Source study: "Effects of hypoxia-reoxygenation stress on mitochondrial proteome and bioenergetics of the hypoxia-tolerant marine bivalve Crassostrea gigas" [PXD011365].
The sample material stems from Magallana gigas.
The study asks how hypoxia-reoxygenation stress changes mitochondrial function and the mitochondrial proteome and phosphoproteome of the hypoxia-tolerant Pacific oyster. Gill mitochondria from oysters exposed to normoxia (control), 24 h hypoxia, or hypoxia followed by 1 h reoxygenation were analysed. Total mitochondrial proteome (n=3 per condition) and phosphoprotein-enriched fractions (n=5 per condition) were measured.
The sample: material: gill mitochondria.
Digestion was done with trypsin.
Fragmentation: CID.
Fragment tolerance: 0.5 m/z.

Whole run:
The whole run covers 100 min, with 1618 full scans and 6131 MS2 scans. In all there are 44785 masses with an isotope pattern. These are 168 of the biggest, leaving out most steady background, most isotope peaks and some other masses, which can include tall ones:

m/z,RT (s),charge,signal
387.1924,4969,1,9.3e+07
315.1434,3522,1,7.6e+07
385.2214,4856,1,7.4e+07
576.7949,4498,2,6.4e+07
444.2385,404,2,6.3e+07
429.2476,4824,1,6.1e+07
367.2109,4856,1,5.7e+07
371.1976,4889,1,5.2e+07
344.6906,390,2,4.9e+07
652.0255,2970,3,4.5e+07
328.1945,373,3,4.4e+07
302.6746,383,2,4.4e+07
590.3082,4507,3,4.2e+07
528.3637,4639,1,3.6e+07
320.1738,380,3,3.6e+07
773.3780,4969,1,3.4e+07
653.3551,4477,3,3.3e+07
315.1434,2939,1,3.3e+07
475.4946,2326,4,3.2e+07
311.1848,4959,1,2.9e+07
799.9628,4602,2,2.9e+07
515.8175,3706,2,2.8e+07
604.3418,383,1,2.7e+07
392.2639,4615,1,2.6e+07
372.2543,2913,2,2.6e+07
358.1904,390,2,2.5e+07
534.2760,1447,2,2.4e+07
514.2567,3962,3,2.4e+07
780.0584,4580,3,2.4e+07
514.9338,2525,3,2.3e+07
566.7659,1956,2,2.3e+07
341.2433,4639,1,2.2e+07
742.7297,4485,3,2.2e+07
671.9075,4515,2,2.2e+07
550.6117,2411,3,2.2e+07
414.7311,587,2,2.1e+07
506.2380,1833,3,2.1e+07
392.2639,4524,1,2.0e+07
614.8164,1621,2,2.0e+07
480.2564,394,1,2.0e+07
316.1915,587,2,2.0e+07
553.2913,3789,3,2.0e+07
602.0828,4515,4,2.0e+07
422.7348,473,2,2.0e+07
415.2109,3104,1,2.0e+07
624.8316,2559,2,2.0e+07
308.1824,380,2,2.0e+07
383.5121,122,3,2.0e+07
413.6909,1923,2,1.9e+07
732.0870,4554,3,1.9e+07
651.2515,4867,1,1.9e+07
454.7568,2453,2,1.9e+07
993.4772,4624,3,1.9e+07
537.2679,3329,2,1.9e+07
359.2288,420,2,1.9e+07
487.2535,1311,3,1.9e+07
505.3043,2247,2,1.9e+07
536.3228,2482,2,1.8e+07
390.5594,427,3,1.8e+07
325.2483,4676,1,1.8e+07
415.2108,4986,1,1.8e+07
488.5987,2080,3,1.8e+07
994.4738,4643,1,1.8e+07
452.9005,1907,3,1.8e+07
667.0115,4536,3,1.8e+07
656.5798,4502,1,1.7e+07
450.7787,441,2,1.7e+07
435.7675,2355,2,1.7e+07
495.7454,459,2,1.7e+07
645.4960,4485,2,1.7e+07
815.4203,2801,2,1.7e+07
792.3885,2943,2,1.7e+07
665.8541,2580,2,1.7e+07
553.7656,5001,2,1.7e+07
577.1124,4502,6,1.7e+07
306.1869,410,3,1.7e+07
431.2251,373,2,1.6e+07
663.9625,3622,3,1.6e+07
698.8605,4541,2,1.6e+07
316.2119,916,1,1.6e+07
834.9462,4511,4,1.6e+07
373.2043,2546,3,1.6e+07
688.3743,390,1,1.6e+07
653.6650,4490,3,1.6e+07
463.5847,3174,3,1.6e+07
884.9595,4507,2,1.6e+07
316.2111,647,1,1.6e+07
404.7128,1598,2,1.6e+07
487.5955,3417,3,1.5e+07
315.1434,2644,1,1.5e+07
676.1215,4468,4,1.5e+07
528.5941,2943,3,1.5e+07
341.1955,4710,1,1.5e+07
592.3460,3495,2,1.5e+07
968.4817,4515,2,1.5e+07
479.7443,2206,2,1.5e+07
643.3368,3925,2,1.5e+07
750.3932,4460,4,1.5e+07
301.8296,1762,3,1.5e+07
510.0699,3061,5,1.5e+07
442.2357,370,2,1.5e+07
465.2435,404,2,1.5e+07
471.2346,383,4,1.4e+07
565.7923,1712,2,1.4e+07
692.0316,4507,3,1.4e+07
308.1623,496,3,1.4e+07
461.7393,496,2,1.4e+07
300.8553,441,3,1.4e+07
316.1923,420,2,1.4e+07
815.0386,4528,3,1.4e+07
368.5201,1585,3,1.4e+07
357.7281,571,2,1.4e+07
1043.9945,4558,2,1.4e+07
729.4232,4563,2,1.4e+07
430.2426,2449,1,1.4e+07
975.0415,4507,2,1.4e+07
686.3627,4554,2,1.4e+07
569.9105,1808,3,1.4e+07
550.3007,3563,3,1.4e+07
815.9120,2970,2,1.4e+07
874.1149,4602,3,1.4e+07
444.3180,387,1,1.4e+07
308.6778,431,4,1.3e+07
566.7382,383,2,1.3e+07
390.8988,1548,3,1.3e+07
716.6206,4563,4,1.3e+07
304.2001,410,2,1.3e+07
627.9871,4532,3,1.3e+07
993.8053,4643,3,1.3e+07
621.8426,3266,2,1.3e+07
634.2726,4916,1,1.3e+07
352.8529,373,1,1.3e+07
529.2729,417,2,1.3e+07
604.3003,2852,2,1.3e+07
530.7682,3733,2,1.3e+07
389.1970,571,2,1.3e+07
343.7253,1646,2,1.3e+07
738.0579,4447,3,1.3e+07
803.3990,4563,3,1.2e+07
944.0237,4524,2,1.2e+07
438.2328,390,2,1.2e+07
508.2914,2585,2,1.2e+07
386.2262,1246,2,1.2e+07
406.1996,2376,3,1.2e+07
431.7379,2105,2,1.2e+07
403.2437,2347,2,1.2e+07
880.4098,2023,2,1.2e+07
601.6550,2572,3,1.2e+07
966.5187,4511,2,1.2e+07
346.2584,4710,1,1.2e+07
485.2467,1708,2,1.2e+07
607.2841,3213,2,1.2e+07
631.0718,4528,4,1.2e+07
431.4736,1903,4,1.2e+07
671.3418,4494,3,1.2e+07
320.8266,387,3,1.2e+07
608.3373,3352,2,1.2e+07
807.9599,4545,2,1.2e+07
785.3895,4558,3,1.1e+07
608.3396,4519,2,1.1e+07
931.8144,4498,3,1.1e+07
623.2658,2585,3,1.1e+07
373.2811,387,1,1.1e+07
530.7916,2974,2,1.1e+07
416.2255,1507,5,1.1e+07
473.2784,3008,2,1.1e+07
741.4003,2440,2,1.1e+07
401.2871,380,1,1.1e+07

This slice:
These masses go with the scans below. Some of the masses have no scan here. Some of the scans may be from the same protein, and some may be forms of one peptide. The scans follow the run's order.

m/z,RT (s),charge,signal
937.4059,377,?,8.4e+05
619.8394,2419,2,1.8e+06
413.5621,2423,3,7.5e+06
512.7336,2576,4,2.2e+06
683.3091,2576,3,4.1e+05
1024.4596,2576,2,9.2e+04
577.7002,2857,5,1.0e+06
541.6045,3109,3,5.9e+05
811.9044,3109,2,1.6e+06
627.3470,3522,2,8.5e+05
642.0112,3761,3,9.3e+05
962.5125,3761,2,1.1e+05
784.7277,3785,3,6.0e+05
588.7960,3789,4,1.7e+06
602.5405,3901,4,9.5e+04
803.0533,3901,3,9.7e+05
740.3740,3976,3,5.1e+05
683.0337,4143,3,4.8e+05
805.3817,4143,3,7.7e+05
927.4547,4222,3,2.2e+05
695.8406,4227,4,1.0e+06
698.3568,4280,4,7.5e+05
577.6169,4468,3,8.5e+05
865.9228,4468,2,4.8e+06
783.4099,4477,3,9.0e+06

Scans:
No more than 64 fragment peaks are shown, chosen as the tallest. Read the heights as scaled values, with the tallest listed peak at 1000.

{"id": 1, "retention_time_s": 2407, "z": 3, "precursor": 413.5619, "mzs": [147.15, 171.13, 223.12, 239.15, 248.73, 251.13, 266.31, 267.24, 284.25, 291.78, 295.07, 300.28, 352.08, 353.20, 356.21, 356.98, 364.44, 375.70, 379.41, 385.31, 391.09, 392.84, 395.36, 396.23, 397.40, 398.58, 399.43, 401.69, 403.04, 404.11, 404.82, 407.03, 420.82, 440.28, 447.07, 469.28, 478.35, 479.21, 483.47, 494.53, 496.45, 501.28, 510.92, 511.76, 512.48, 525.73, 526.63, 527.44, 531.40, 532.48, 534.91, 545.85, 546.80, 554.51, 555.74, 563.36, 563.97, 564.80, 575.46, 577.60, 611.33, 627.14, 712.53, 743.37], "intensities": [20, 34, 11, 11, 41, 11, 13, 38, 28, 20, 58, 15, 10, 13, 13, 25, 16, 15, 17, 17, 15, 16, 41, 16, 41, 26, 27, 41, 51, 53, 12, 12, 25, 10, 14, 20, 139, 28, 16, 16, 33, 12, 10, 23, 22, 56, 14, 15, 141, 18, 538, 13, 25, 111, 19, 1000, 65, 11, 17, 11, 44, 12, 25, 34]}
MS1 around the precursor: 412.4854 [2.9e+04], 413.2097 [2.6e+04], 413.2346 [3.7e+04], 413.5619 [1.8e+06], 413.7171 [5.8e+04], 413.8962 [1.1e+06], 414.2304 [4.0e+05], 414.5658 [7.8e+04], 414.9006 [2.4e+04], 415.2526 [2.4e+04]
Ion assignments:
397.40  y3 +IHK
496.45  y4 +V
712.53  y6 +TD
420.82  y7²⁺ +Q
534.91  y9²⁺ +LD
563.36  y10²⁺ +G
171.13  b2 +LG
399.43  b4 +LD
743.37  b7 +QTD
546.80  b10²⁺ +VIH
554.51  y10-H2O²⁺
Sequence: LGLDQTDVIHK [0.99]
Protein: Dipeptidase (A0A8W8M9K6, Magallana gigas)

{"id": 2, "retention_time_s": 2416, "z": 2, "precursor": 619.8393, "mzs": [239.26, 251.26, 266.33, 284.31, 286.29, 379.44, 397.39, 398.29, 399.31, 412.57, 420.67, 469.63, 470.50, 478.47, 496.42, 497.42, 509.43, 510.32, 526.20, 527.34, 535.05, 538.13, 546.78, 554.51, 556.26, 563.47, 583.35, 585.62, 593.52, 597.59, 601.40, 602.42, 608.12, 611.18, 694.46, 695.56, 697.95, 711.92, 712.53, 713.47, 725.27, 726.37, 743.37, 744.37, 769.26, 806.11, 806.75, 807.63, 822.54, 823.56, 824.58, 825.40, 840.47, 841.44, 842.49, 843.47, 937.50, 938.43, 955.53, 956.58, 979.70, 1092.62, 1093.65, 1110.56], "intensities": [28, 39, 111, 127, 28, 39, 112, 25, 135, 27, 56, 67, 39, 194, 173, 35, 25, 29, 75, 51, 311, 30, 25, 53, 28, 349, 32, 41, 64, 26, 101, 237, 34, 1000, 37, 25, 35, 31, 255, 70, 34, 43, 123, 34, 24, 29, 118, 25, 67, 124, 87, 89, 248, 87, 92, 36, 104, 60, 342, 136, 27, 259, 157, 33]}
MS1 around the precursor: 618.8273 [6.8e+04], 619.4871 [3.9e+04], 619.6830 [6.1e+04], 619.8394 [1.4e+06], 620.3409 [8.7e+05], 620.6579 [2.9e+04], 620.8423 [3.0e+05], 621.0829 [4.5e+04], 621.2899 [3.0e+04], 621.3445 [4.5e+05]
Same neutral mass as scan 1, in a different charge state and at about the same time. The peaks in common include scan 1's b4, b7, y3, y4, y6, y9²⁺ and y10²⁺.
Ion assignments:
397.39  y3 +IHK
496.42  y4 +V
712.53  y6 +TD
840.47  y7 +Q
955.53  y8 +D
535.05  y9²⁺ +L
563.47  y10²⁺ +G
399.31  b4
527.34  b5 +Q
743.37  b7 +TD
842.49  b8 +V
1092.62  b10 +IH
694.46  y6-H2O
822.54  y7-H2O
823.56  y7-NH3
266.33  b3-H2O
509.43  b5-H2O
510.32  b5-NH3
726.37  b7-NH3
825.40  b8-NH3
284.31  y2 or b3
478.47  y8²⁺ or y4-H2O
937.50  y8-H2O or b9-H2O
611.18  parent-H2O²⁺
398.29  y3+i
497.42  y4+i
713.47  y6+i
744.37  b7+i
841.44  y7+i
843.47  b8+i
956.58  y8+i
1093.65  b10+i
Sequence: LGLDQTDVIHK [0.99]
Protein: Dipeptidase (A0A8W8M9K6, Magallana gigas)

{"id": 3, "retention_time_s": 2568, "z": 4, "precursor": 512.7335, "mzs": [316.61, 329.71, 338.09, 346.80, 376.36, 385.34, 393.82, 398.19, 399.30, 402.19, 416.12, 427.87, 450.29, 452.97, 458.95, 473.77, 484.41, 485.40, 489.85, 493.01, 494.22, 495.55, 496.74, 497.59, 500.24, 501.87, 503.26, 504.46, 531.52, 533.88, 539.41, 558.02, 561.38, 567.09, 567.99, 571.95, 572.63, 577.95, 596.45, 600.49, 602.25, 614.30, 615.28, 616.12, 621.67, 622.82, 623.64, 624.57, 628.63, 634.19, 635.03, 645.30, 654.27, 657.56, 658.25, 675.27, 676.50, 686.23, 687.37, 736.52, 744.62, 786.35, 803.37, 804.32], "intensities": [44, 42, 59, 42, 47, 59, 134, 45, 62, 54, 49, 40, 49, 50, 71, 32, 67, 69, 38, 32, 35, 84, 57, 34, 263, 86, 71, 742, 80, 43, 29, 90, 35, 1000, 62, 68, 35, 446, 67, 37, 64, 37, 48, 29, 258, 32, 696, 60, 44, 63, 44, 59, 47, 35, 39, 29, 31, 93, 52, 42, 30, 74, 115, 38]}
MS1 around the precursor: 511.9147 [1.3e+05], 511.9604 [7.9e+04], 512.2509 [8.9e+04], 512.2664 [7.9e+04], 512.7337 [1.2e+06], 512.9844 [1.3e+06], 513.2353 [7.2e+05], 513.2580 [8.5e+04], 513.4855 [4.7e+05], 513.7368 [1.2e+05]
Ion assignments:
531.52  y8²⁺
567.09  y9²⁺ +A
623.64  y10²⁺ +L
577.95  y14³⁺
621.67  y15³⁺ +M
675.27  b5
803.37  b6 +Q
558.02  y9-H2O²⁺
804.32  b6+i
Sequence: WMDQNQLADKEEFEHK [0.99]
Protein: 71kDa heat shock connate protein (hsp70, Q9XZJ2, Magallana gigas)

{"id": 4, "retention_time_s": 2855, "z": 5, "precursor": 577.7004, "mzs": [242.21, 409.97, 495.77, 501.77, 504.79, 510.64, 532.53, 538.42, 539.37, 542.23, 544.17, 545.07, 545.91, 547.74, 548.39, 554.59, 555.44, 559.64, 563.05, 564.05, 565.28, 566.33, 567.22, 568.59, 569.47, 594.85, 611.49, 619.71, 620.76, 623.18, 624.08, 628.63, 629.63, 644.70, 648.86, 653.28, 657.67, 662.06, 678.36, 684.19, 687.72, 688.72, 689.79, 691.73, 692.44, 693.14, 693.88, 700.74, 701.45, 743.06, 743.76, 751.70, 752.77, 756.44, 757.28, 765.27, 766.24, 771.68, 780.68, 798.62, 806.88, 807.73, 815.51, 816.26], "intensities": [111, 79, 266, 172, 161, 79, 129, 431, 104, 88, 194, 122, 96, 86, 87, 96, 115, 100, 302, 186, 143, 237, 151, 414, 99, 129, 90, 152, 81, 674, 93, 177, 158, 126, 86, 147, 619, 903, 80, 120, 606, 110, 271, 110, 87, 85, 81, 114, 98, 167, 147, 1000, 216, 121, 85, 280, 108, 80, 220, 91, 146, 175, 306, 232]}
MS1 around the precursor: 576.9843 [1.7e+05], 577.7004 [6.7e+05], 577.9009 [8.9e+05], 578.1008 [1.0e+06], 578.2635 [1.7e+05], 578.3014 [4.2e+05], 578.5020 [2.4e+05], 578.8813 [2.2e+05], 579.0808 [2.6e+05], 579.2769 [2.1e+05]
Ion assignments: none made
Sequence: none found

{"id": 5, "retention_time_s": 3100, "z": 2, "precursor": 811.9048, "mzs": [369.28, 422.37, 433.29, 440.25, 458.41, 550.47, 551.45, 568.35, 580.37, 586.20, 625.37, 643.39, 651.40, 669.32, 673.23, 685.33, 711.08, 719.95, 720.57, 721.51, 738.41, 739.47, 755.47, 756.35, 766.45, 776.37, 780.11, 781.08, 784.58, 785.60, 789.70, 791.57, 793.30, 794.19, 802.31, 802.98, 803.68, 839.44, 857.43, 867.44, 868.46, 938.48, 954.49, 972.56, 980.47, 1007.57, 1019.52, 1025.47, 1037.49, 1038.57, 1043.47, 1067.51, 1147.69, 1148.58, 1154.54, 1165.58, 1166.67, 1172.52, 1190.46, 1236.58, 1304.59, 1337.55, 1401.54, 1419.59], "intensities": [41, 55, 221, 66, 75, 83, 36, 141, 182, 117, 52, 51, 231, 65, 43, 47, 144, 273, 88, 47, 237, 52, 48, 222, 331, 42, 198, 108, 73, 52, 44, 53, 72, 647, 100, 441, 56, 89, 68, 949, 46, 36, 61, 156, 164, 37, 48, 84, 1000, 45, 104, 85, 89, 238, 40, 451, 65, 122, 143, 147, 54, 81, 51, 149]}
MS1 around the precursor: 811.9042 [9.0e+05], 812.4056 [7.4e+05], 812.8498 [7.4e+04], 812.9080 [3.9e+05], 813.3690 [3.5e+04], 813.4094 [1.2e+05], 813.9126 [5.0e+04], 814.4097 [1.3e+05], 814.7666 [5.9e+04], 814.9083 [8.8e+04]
Ion assignments:
433.29  y4
580.37  y5 +F
651.40  y6 +A
766.45  y7 +D
867.44  y8 +T
980.47  y9 +I
1037.49  y10 +G
1165.58  y11 +Q
1236.58  y12 +A
1337.55  y13 +T
669.32  y13²⁺
719.95  y14²⁺ +T
755.47  y15²⁺ +A
458.41  b5
586.20  b6 +Q
643.39  b7 +G
756.35  b8 +I
857.43  b9 +T
972.56  b10 +D
1043.47  b11 +A
1190.46  b12 +F
1304.59  b13 +N
1419.59  b14 +D
1019.52  y10-H2O
1148.58  y11-NH3
711.08  y14-H2O²⁺
369.28  b4-H2O
440.25  b5-H2O
568.35  b6-H2O
625.37  b7-H2O
738.41  b8-H2O
839.44  b9-H2O
954.49  b10-H2O
1025.47  b11-H2O
1172.52  b12-H2O
1401.54  b14-H2O
802.98  parent-H2O²⁺
868.46  y8+i
1038.57  y10+i
1166.67  y11+i
Sequence: LATTAQGITDAFNDGK [0.99]
Protein: Dipeptidase (A0A8W8M9K6, Magallana gigas)

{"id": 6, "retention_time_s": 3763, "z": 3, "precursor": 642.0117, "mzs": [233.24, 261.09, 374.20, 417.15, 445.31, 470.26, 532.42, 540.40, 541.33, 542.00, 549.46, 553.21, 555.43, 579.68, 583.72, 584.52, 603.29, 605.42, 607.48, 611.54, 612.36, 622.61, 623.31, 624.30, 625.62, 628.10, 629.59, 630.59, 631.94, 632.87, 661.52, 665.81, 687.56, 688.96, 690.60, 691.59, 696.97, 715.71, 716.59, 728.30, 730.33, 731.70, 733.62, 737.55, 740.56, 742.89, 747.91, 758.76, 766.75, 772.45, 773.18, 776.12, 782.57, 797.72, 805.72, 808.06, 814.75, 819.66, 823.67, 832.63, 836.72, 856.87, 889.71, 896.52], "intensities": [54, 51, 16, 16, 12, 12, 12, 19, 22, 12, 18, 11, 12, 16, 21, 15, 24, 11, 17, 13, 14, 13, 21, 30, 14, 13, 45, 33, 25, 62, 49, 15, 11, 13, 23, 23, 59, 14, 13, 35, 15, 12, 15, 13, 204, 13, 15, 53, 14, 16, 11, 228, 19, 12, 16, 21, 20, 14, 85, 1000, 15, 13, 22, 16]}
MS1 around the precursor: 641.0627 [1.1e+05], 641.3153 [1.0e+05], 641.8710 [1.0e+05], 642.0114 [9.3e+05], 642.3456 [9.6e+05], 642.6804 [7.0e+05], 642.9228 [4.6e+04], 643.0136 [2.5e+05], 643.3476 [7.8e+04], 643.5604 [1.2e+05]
Ion assignments:
661.52  y11²⁺
696.97  y12²⁺ +A
740.56  y13²⁺ +S
776.12  y14²⁺ +A
832.63  y15²⁺ +L
261.09  b2 +FI
603.29  b6
233.24  a2
Sequence: FILASAYTTHPGEYLLK [0.99]
Protein: Microsomal triglyceride transfer protein large subunit (CGI_10008268, K1PY02, Magallana gigas)

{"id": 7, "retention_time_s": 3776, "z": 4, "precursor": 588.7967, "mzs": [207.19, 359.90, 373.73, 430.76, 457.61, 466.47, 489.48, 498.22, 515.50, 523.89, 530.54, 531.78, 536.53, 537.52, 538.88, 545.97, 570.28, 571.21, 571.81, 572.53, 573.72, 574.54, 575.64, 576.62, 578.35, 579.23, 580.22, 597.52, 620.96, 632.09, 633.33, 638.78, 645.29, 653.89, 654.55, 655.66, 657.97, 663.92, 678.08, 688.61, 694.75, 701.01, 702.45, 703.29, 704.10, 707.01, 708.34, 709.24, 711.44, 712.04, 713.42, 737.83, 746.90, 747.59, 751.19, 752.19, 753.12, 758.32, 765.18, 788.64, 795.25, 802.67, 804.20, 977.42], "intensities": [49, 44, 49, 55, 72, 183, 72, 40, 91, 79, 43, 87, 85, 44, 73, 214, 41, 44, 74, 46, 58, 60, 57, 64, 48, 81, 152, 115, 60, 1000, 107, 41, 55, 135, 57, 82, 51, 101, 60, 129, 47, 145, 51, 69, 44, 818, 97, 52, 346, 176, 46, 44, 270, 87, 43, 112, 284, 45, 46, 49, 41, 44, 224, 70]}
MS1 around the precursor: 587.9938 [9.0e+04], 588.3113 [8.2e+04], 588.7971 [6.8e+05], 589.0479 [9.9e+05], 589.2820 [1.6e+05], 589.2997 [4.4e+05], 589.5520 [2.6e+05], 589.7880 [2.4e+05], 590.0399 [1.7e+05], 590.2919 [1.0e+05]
Ion assignments:
597.52  y10²⁺
711.44  y12²⁺ +DL
746.90  y13²⁺ +A
804.20  y14²⁺ +N
536.53  y14³⁺
466.47  b8²⁺
580.22  b10²⁺ +DL
653.89  y11²⁺ or b11²⁺
Sequence: ARFEELNADLFRGTMEPVEK [0.90]
Protein: 71kDa heat shock connate protein (hsp70, Q9XZJ2, Magallana gigas)

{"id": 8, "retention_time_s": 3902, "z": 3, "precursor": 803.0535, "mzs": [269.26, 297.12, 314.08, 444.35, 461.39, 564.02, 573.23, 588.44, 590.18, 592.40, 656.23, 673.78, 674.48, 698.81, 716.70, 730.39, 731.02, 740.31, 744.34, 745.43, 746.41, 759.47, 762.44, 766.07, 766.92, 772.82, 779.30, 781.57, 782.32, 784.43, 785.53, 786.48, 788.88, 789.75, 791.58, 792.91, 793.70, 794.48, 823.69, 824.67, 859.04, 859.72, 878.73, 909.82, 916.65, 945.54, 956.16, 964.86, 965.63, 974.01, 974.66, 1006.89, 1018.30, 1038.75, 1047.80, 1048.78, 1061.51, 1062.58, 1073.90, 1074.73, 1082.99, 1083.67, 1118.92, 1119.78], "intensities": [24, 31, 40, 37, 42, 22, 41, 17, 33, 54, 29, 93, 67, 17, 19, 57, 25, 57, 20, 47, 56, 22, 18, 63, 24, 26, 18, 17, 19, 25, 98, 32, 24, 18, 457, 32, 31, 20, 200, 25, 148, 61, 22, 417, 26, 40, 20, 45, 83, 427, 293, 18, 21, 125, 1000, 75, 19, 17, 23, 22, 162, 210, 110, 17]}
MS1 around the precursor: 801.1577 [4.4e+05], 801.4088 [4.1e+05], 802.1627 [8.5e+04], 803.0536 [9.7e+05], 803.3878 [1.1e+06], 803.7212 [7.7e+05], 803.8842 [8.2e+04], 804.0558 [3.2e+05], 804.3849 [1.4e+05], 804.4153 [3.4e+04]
Ion assignments:
592.40  y11²⁺
673.78  y12²⁺ +Y
730.39  y13²⁺ +I
766.07  y14²⁺ +A
823.69  y15²⁺ +D
859.04  y16²⁺ +A
909.82  y17²⁺ +T
974.01  y18²⁺ +E
1047.80  y19²⁺ +F
1082.99  y20²⁺ +A
1118.92  y21²⁺ +A
461.39  b5
590.18  b6 +E
1061.51  b11
297.12  b4-NH3
744.34  b8-H2O
1038.75  y19-H2O²⁺ or b20²⁺
Sequence: GNAAFETADAIYGNTNVVHMVGR [0.99]
Protein: FAD-dependent oxidoreductase domain-containing protein 2 (A0A8W8KAK1, Magallana gigas)

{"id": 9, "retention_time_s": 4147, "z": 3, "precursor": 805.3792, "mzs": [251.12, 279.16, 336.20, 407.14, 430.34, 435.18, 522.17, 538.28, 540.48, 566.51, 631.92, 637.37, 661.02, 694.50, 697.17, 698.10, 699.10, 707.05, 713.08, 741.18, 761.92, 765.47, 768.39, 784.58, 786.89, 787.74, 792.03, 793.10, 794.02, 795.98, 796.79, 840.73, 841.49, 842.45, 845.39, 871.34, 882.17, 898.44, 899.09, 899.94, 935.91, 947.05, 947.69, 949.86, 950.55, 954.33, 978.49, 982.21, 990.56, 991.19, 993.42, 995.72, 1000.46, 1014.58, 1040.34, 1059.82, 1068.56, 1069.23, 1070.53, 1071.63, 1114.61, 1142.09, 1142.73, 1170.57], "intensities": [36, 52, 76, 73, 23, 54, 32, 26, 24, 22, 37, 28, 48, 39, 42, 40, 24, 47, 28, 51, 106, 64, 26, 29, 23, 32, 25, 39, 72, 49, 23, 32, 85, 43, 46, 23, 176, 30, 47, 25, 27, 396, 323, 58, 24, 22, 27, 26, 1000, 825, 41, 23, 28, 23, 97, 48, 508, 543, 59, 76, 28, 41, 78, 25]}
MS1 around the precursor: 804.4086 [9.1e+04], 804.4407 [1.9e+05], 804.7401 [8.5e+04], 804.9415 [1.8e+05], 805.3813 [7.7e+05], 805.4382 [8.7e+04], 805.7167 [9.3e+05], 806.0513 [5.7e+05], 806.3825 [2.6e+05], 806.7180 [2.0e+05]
Ion assignments:
430.34  y4
898.44  y16²⁺
947.05  y17²⁺ +P
990.56  y18²⁺ +S
1040.34  y19²⁺ +V
1068.56  y20²⁺ +G
1142.09  y21²⁺ +F
761.92  y21³⁺
279.16  b2 +MF
336.20  b3 +G
435.18  b4 +V
522.17  b5 +S
792.03  b14²⁺
1114.61  y10-H2O
251.12  a2
Sequence: MFGVSPDNSFVTHYDTADGIIK [0.99]
Protein: Microsomal triglyceride transfer protein large subunit (CGI_10008268, K1PY02, Magallana gigas)

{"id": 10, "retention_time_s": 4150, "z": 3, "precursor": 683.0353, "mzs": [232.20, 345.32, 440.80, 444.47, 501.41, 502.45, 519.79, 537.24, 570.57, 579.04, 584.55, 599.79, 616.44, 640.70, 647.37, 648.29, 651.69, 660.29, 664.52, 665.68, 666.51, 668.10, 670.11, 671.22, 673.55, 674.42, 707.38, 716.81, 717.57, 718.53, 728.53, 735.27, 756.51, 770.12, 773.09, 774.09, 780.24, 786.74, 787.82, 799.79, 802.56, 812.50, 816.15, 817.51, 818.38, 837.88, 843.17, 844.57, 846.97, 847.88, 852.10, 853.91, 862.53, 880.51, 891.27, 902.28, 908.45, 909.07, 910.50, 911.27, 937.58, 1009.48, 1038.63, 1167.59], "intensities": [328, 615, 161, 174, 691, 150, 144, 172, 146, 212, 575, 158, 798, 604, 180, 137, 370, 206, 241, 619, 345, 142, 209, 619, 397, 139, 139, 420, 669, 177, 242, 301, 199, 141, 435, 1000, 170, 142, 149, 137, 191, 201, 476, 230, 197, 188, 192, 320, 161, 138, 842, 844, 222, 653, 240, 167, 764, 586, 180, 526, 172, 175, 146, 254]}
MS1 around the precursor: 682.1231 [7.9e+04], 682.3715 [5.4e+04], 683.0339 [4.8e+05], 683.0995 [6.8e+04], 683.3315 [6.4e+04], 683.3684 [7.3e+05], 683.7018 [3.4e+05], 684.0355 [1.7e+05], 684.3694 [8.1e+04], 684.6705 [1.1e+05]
Ion assignments:
232.20  y2 +GR
345.32  y3 +I
444.47  y4 +V
501.41  y5 +G
616.44  y6 +D
880.51  y8 +YT
440.80  y8²⁺
1009.48  y9 +E
579.04  y10²⁺ +F
660.29  y11²⁺ +Y
846.97  y14²⁺ +YPI
911.27  y15²⁺ +K
728.53  b6
1038.63  b8 +YF
519.79  b8²⁺
1167.59  b9 +E
584.55  b9²⁺
774.09  b12²⁺ +YTD
802.56  b13²⁺ +G
852.10  b14²⁺ +V
908.45  b15²⁺ +I
862.53  y8-H2O
756.51  y13-H2O²⁺
843.17  b14-H2O²⁺
716.81  b11²⁺ or y12²⁺
502.45  y5+i
Sequence: LIKYPIYFEYTDGVIGR [0.99]
Protein: Microsomal triglyceride transfer protein large subunit (CGI_10008268, K1PY02, Magallana gigas)

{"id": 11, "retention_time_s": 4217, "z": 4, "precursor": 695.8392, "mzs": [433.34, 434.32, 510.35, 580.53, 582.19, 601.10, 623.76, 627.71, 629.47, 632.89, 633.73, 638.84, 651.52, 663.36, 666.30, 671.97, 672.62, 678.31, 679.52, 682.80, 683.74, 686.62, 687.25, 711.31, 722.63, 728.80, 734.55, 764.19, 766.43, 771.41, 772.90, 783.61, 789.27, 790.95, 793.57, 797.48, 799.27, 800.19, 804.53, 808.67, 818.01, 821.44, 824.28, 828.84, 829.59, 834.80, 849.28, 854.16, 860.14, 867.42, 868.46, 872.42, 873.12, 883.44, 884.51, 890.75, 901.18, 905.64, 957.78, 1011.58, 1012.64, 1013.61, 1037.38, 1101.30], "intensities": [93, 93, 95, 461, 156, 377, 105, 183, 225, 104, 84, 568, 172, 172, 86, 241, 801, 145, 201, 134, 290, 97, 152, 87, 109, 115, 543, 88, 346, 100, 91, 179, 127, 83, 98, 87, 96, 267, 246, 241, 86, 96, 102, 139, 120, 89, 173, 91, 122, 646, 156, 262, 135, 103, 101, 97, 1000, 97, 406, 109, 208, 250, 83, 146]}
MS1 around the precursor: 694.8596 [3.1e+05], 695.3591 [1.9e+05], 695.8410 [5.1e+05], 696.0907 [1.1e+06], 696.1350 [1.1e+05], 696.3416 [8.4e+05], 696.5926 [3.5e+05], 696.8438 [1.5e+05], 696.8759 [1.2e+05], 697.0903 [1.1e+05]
Relative to scan 5, this peptide measures about 1157.53 Da heavier. Recurring here: that scan's y4, y5, y6, y7 and y8.
Ion assignments:
433.34  y4
580.53  y5 +F
651.52  y6 +A
766.43  y7 +D
867.42  y8 +T
883.44  b7
722.63  b12²⁺
808.67  b14²⁺ +TA
901.18  b16²⁺ +QG
601.10  b16³⁺
957.78  b17²⁺ +I
638.84  b17³⁺
1101.30  b20²⁺ +TDA
734.55  b20³⁺
671.97  b11²⁺ or y19³⁺
868.46  y8+i
Sequence: FVDKYDDFKLATTAQGITDAFNDGK [0.99]
Protein: Dipeptidase (A0A8W8M9K6, Magallana gigas)

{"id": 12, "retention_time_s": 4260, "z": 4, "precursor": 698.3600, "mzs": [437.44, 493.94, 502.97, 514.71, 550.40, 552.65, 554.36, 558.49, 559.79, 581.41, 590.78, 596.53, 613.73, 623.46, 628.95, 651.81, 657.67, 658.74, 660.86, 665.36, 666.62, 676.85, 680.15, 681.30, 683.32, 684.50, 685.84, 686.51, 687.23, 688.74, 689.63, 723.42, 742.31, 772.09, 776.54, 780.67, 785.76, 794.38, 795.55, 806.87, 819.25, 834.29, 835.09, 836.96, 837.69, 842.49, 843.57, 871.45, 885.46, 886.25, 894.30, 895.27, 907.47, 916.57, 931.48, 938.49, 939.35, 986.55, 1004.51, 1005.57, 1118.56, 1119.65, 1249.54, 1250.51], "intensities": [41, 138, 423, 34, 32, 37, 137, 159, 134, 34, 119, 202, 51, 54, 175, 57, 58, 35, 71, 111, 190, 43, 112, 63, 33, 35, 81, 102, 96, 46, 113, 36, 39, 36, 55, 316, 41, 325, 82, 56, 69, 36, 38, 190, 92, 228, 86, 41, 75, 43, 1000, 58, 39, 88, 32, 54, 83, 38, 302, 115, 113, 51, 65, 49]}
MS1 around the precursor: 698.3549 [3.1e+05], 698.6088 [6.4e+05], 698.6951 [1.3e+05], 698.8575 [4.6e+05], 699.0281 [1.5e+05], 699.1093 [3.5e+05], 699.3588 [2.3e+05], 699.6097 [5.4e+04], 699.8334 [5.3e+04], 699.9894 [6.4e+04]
Ion assignments:
550.40  y4
665.36  y5 +D
794.38  y6 +E
907.47  y7 +I
1004.51  y8 +P
502.97  y8²⁺
1118.56  y9 +N
559.79  y9²⁺
916.57  b8
680.15  b12²⁺
723.42  b13²⁺ +S
780.67  b14²⁺ +N
836.96  b15²⁺ +L
558.49  b15³⁺
894.30  b16²⁺ +N
596.53  b16³⁺
628.95  b17³⁺ +P
666.62  b18³⁺ +I
986.55  y8-H2O
795.55  y6+i
1005.57  y8+i
1119.65  y9+i
Sequence: VFRDVEAVKNSLSNLNPIEDIM(+15.99)DR [0.99]
Protein: Dipeptidase (A0A8W8M9K6, Magallana gigas)

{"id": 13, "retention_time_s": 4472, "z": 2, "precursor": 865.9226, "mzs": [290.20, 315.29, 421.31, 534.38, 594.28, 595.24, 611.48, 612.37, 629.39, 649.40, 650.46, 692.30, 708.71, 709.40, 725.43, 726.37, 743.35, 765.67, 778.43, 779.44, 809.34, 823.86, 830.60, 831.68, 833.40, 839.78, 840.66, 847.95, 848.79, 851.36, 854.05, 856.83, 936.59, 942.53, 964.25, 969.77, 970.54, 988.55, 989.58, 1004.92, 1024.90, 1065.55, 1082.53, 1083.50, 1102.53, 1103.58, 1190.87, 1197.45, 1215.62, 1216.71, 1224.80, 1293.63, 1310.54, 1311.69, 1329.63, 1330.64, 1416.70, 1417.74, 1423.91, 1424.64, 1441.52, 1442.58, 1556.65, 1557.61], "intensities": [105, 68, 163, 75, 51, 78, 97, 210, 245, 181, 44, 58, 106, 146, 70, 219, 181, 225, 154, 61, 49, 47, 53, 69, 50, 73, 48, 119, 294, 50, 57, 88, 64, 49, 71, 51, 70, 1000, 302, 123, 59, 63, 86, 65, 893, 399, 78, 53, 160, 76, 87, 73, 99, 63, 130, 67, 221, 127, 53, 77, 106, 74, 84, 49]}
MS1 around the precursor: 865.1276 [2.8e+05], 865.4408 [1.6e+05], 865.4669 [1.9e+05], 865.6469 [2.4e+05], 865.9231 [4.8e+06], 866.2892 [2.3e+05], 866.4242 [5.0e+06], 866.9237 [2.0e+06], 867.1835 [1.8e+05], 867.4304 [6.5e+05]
Ion assignments:
290.20  y2 +DR
421.31  y3 +M
534.38  y4 +I
649.40  y5 +D
778.43  y6 +E
988.55  y8 +PI
1102.53  y9 +N
1215.62  y10 +L
1329.63  y11 +N
1416.70  y12 +S
765.67  y13²⁺ +L
315.29  b3 +NSL
629.39  b6 +SNL
743.35  b7 +N
1082.53  b10 +PIE
1197.45  b11 +D
1310.54  b12 +I
1556.65  b14 +MD
970.54  y8-H2O
611.48  b6-H2O
612.37  b6-NH3
725.43  b7-H2O
726.37  b7-NH3
936.59  b9-NH3
1065.55  b10-NH3
1293.63  b12-NH3
1424.64  b13-NH3
856.83  parent-H2O²⁺
650.46  y5+i
779.44  y6+i
989.58  y8+i
1083.50  b10+i
1103.58  y9+i
1216.71  y10+i
1330.64  y11+i
1417.74  y12+i
1557.61  b14+i
Sequence: NSLSNLNPIEDIMDR [0.99]
Protein: Dipeptidase (A0A8W8M9K6, Magallana gigas)

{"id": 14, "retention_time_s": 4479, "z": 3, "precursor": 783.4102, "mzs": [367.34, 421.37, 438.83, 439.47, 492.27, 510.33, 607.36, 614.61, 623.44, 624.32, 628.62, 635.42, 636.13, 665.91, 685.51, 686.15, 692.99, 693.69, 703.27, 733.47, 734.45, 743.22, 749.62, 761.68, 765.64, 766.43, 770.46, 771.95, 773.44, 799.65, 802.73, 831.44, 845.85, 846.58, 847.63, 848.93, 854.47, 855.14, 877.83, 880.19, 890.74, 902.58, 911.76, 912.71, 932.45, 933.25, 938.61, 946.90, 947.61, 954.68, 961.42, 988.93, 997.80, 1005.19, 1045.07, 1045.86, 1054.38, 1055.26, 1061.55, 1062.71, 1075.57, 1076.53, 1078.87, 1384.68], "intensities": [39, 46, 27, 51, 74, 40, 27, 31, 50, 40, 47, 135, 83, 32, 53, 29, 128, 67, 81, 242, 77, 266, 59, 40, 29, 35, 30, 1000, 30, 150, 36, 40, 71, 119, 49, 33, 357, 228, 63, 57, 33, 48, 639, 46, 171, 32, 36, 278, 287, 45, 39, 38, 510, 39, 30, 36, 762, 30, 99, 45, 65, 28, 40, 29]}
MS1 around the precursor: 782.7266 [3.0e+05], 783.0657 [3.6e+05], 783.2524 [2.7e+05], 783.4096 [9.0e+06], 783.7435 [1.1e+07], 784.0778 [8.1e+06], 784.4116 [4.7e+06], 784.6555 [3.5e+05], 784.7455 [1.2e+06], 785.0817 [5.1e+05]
Ion assignments:
733.47  y5
846.58  y6 +L
961.42  y7 +D
1075.57  y8 +N
635.42  y10²⁺ +GH
1384.68  y11 +D
692.99  y11²⁺
749.62  y12²⁺ +I
854.47  y14²⁺ +PL
911.76  y15²⁺ +N
946.90  y16²⁺ +A
997.80  y17²⁺ +T
1054.38  y18²⁺ +L
703.27  y18³⁺
510.33  b5-NH3
623.44  b6-H2O
1061.55  b10-H2O
743.22  b14-H2O²⁺
799.65  b15-H2O²⁺
734.45  y5+i
847.63  y6+i
1062.71  b10-H2O+i
1076.53  y8+i
Sequence: QLLTANPLIDGHNDLPWQFR [0.99]
Protein: Dipeptidase (A0A8W8M9K6, Magallana gigas)

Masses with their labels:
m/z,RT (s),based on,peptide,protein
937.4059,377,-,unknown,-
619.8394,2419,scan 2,LGLDQTDVIHK,Dipeptidase (A0A8W8M9K6)
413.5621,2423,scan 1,LGLDQTDVIHK,Dipeptidase (A0A8W8M9K6)
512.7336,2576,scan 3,WMDQNQLADKEEFEHK,hsp70
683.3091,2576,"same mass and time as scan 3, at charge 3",WMDQNQLADKEEFEHK,hsp70
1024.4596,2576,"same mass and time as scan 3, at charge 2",WMDQNQLADKEEFEHK,hsp70
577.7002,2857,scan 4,unknown,-
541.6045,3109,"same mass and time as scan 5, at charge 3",LATTAQGITDAFNDGK,Dipeptidase (A0A8W8M9K6)
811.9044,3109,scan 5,LATTAQGITDAFNDGK,Dipeptidase (A0A8W8M9K6)
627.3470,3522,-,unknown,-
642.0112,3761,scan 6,FILASAYTTHPGEYLLK,Microsomal triglyceride transfer protein large subunit (K1PY02)
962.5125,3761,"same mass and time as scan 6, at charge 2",FILASAYTTHPGEYLLK,Microsomal triglyceride transfer protein large subunit (K1PY02)
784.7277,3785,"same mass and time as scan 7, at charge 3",ARFEELNADLFRGTMEPVEK,hsp70
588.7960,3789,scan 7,ARFEELNADLFRGTMEPVEK,hsp70
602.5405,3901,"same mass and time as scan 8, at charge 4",GNAAFETADAIYGNTNVVHMVGR,FAD-dependent oxidoreductase domain-containing protein 2 (A0A8W8KAK1)
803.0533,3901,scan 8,GNAAFETADAIYGNTNVVHMVGR,FAD-dependent oxidoreductase domain-containing protein 2 (A0A8W8KAK1)
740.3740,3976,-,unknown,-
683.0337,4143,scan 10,LIKYPIYFEYTDGVIGR,Microsomal triglyceride transfer protein large subunit (K1PY02)
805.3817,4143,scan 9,MFGVSPDNSFVTHYDTADGIIK,Microsomal triglyceride transfer protein large subunit (K1PY02)
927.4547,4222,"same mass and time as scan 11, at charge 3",FVDKYDDFKLATTAQGITDAFNDGK,Dipeptidase (A0A8W8M9K6)
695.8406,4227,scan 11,FVDKYDDFKLATTAQGITDAFNDGK,Dipeptidase (A0A8W8M9K6)
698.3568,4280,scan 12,VFRDVEAVKNSLSNLNPIEDIM(+15.99)DR,Dipeptidase (A0A8W8M9K6)
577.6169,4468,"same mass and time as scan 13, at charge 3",NSLSNLNPIEDIMDR,Dipeptidase (A0A8W8M9K6)
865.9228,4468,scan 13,NSLSNLNPIEDIMDR,Dipeptidase (A0A8W8M9K6)
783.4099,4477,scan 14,QLLTANPLIDGHNDLPWQFR,Dipeptidase (A0A8W8M9K6)

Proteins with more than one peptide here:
- Scans 1, 2, 5, 11, 12, 13 and 14: 6 peptides of Dipeptidase (A0A8W8M9K6, Magallana gigas). These scans cover residues 85-104, 173-208 and 426-449 of its 460 residues.
- Scans 3 and 7: 2 peptides of 71kDa heat shock connate protein (hsp70, Q9XZJ2, Magallana gigas). These scans cover residues 306-325 and 586-601 of its 659 residues.
- Scans 6, 9 and 10: 3 peptides of Microsomal triglyceride transfer protein large subunit (CGI_10008268, K1PY02, Magallana gigas). These scans cover residues 97-113, 186-207 and 378-394 of its 965 residues.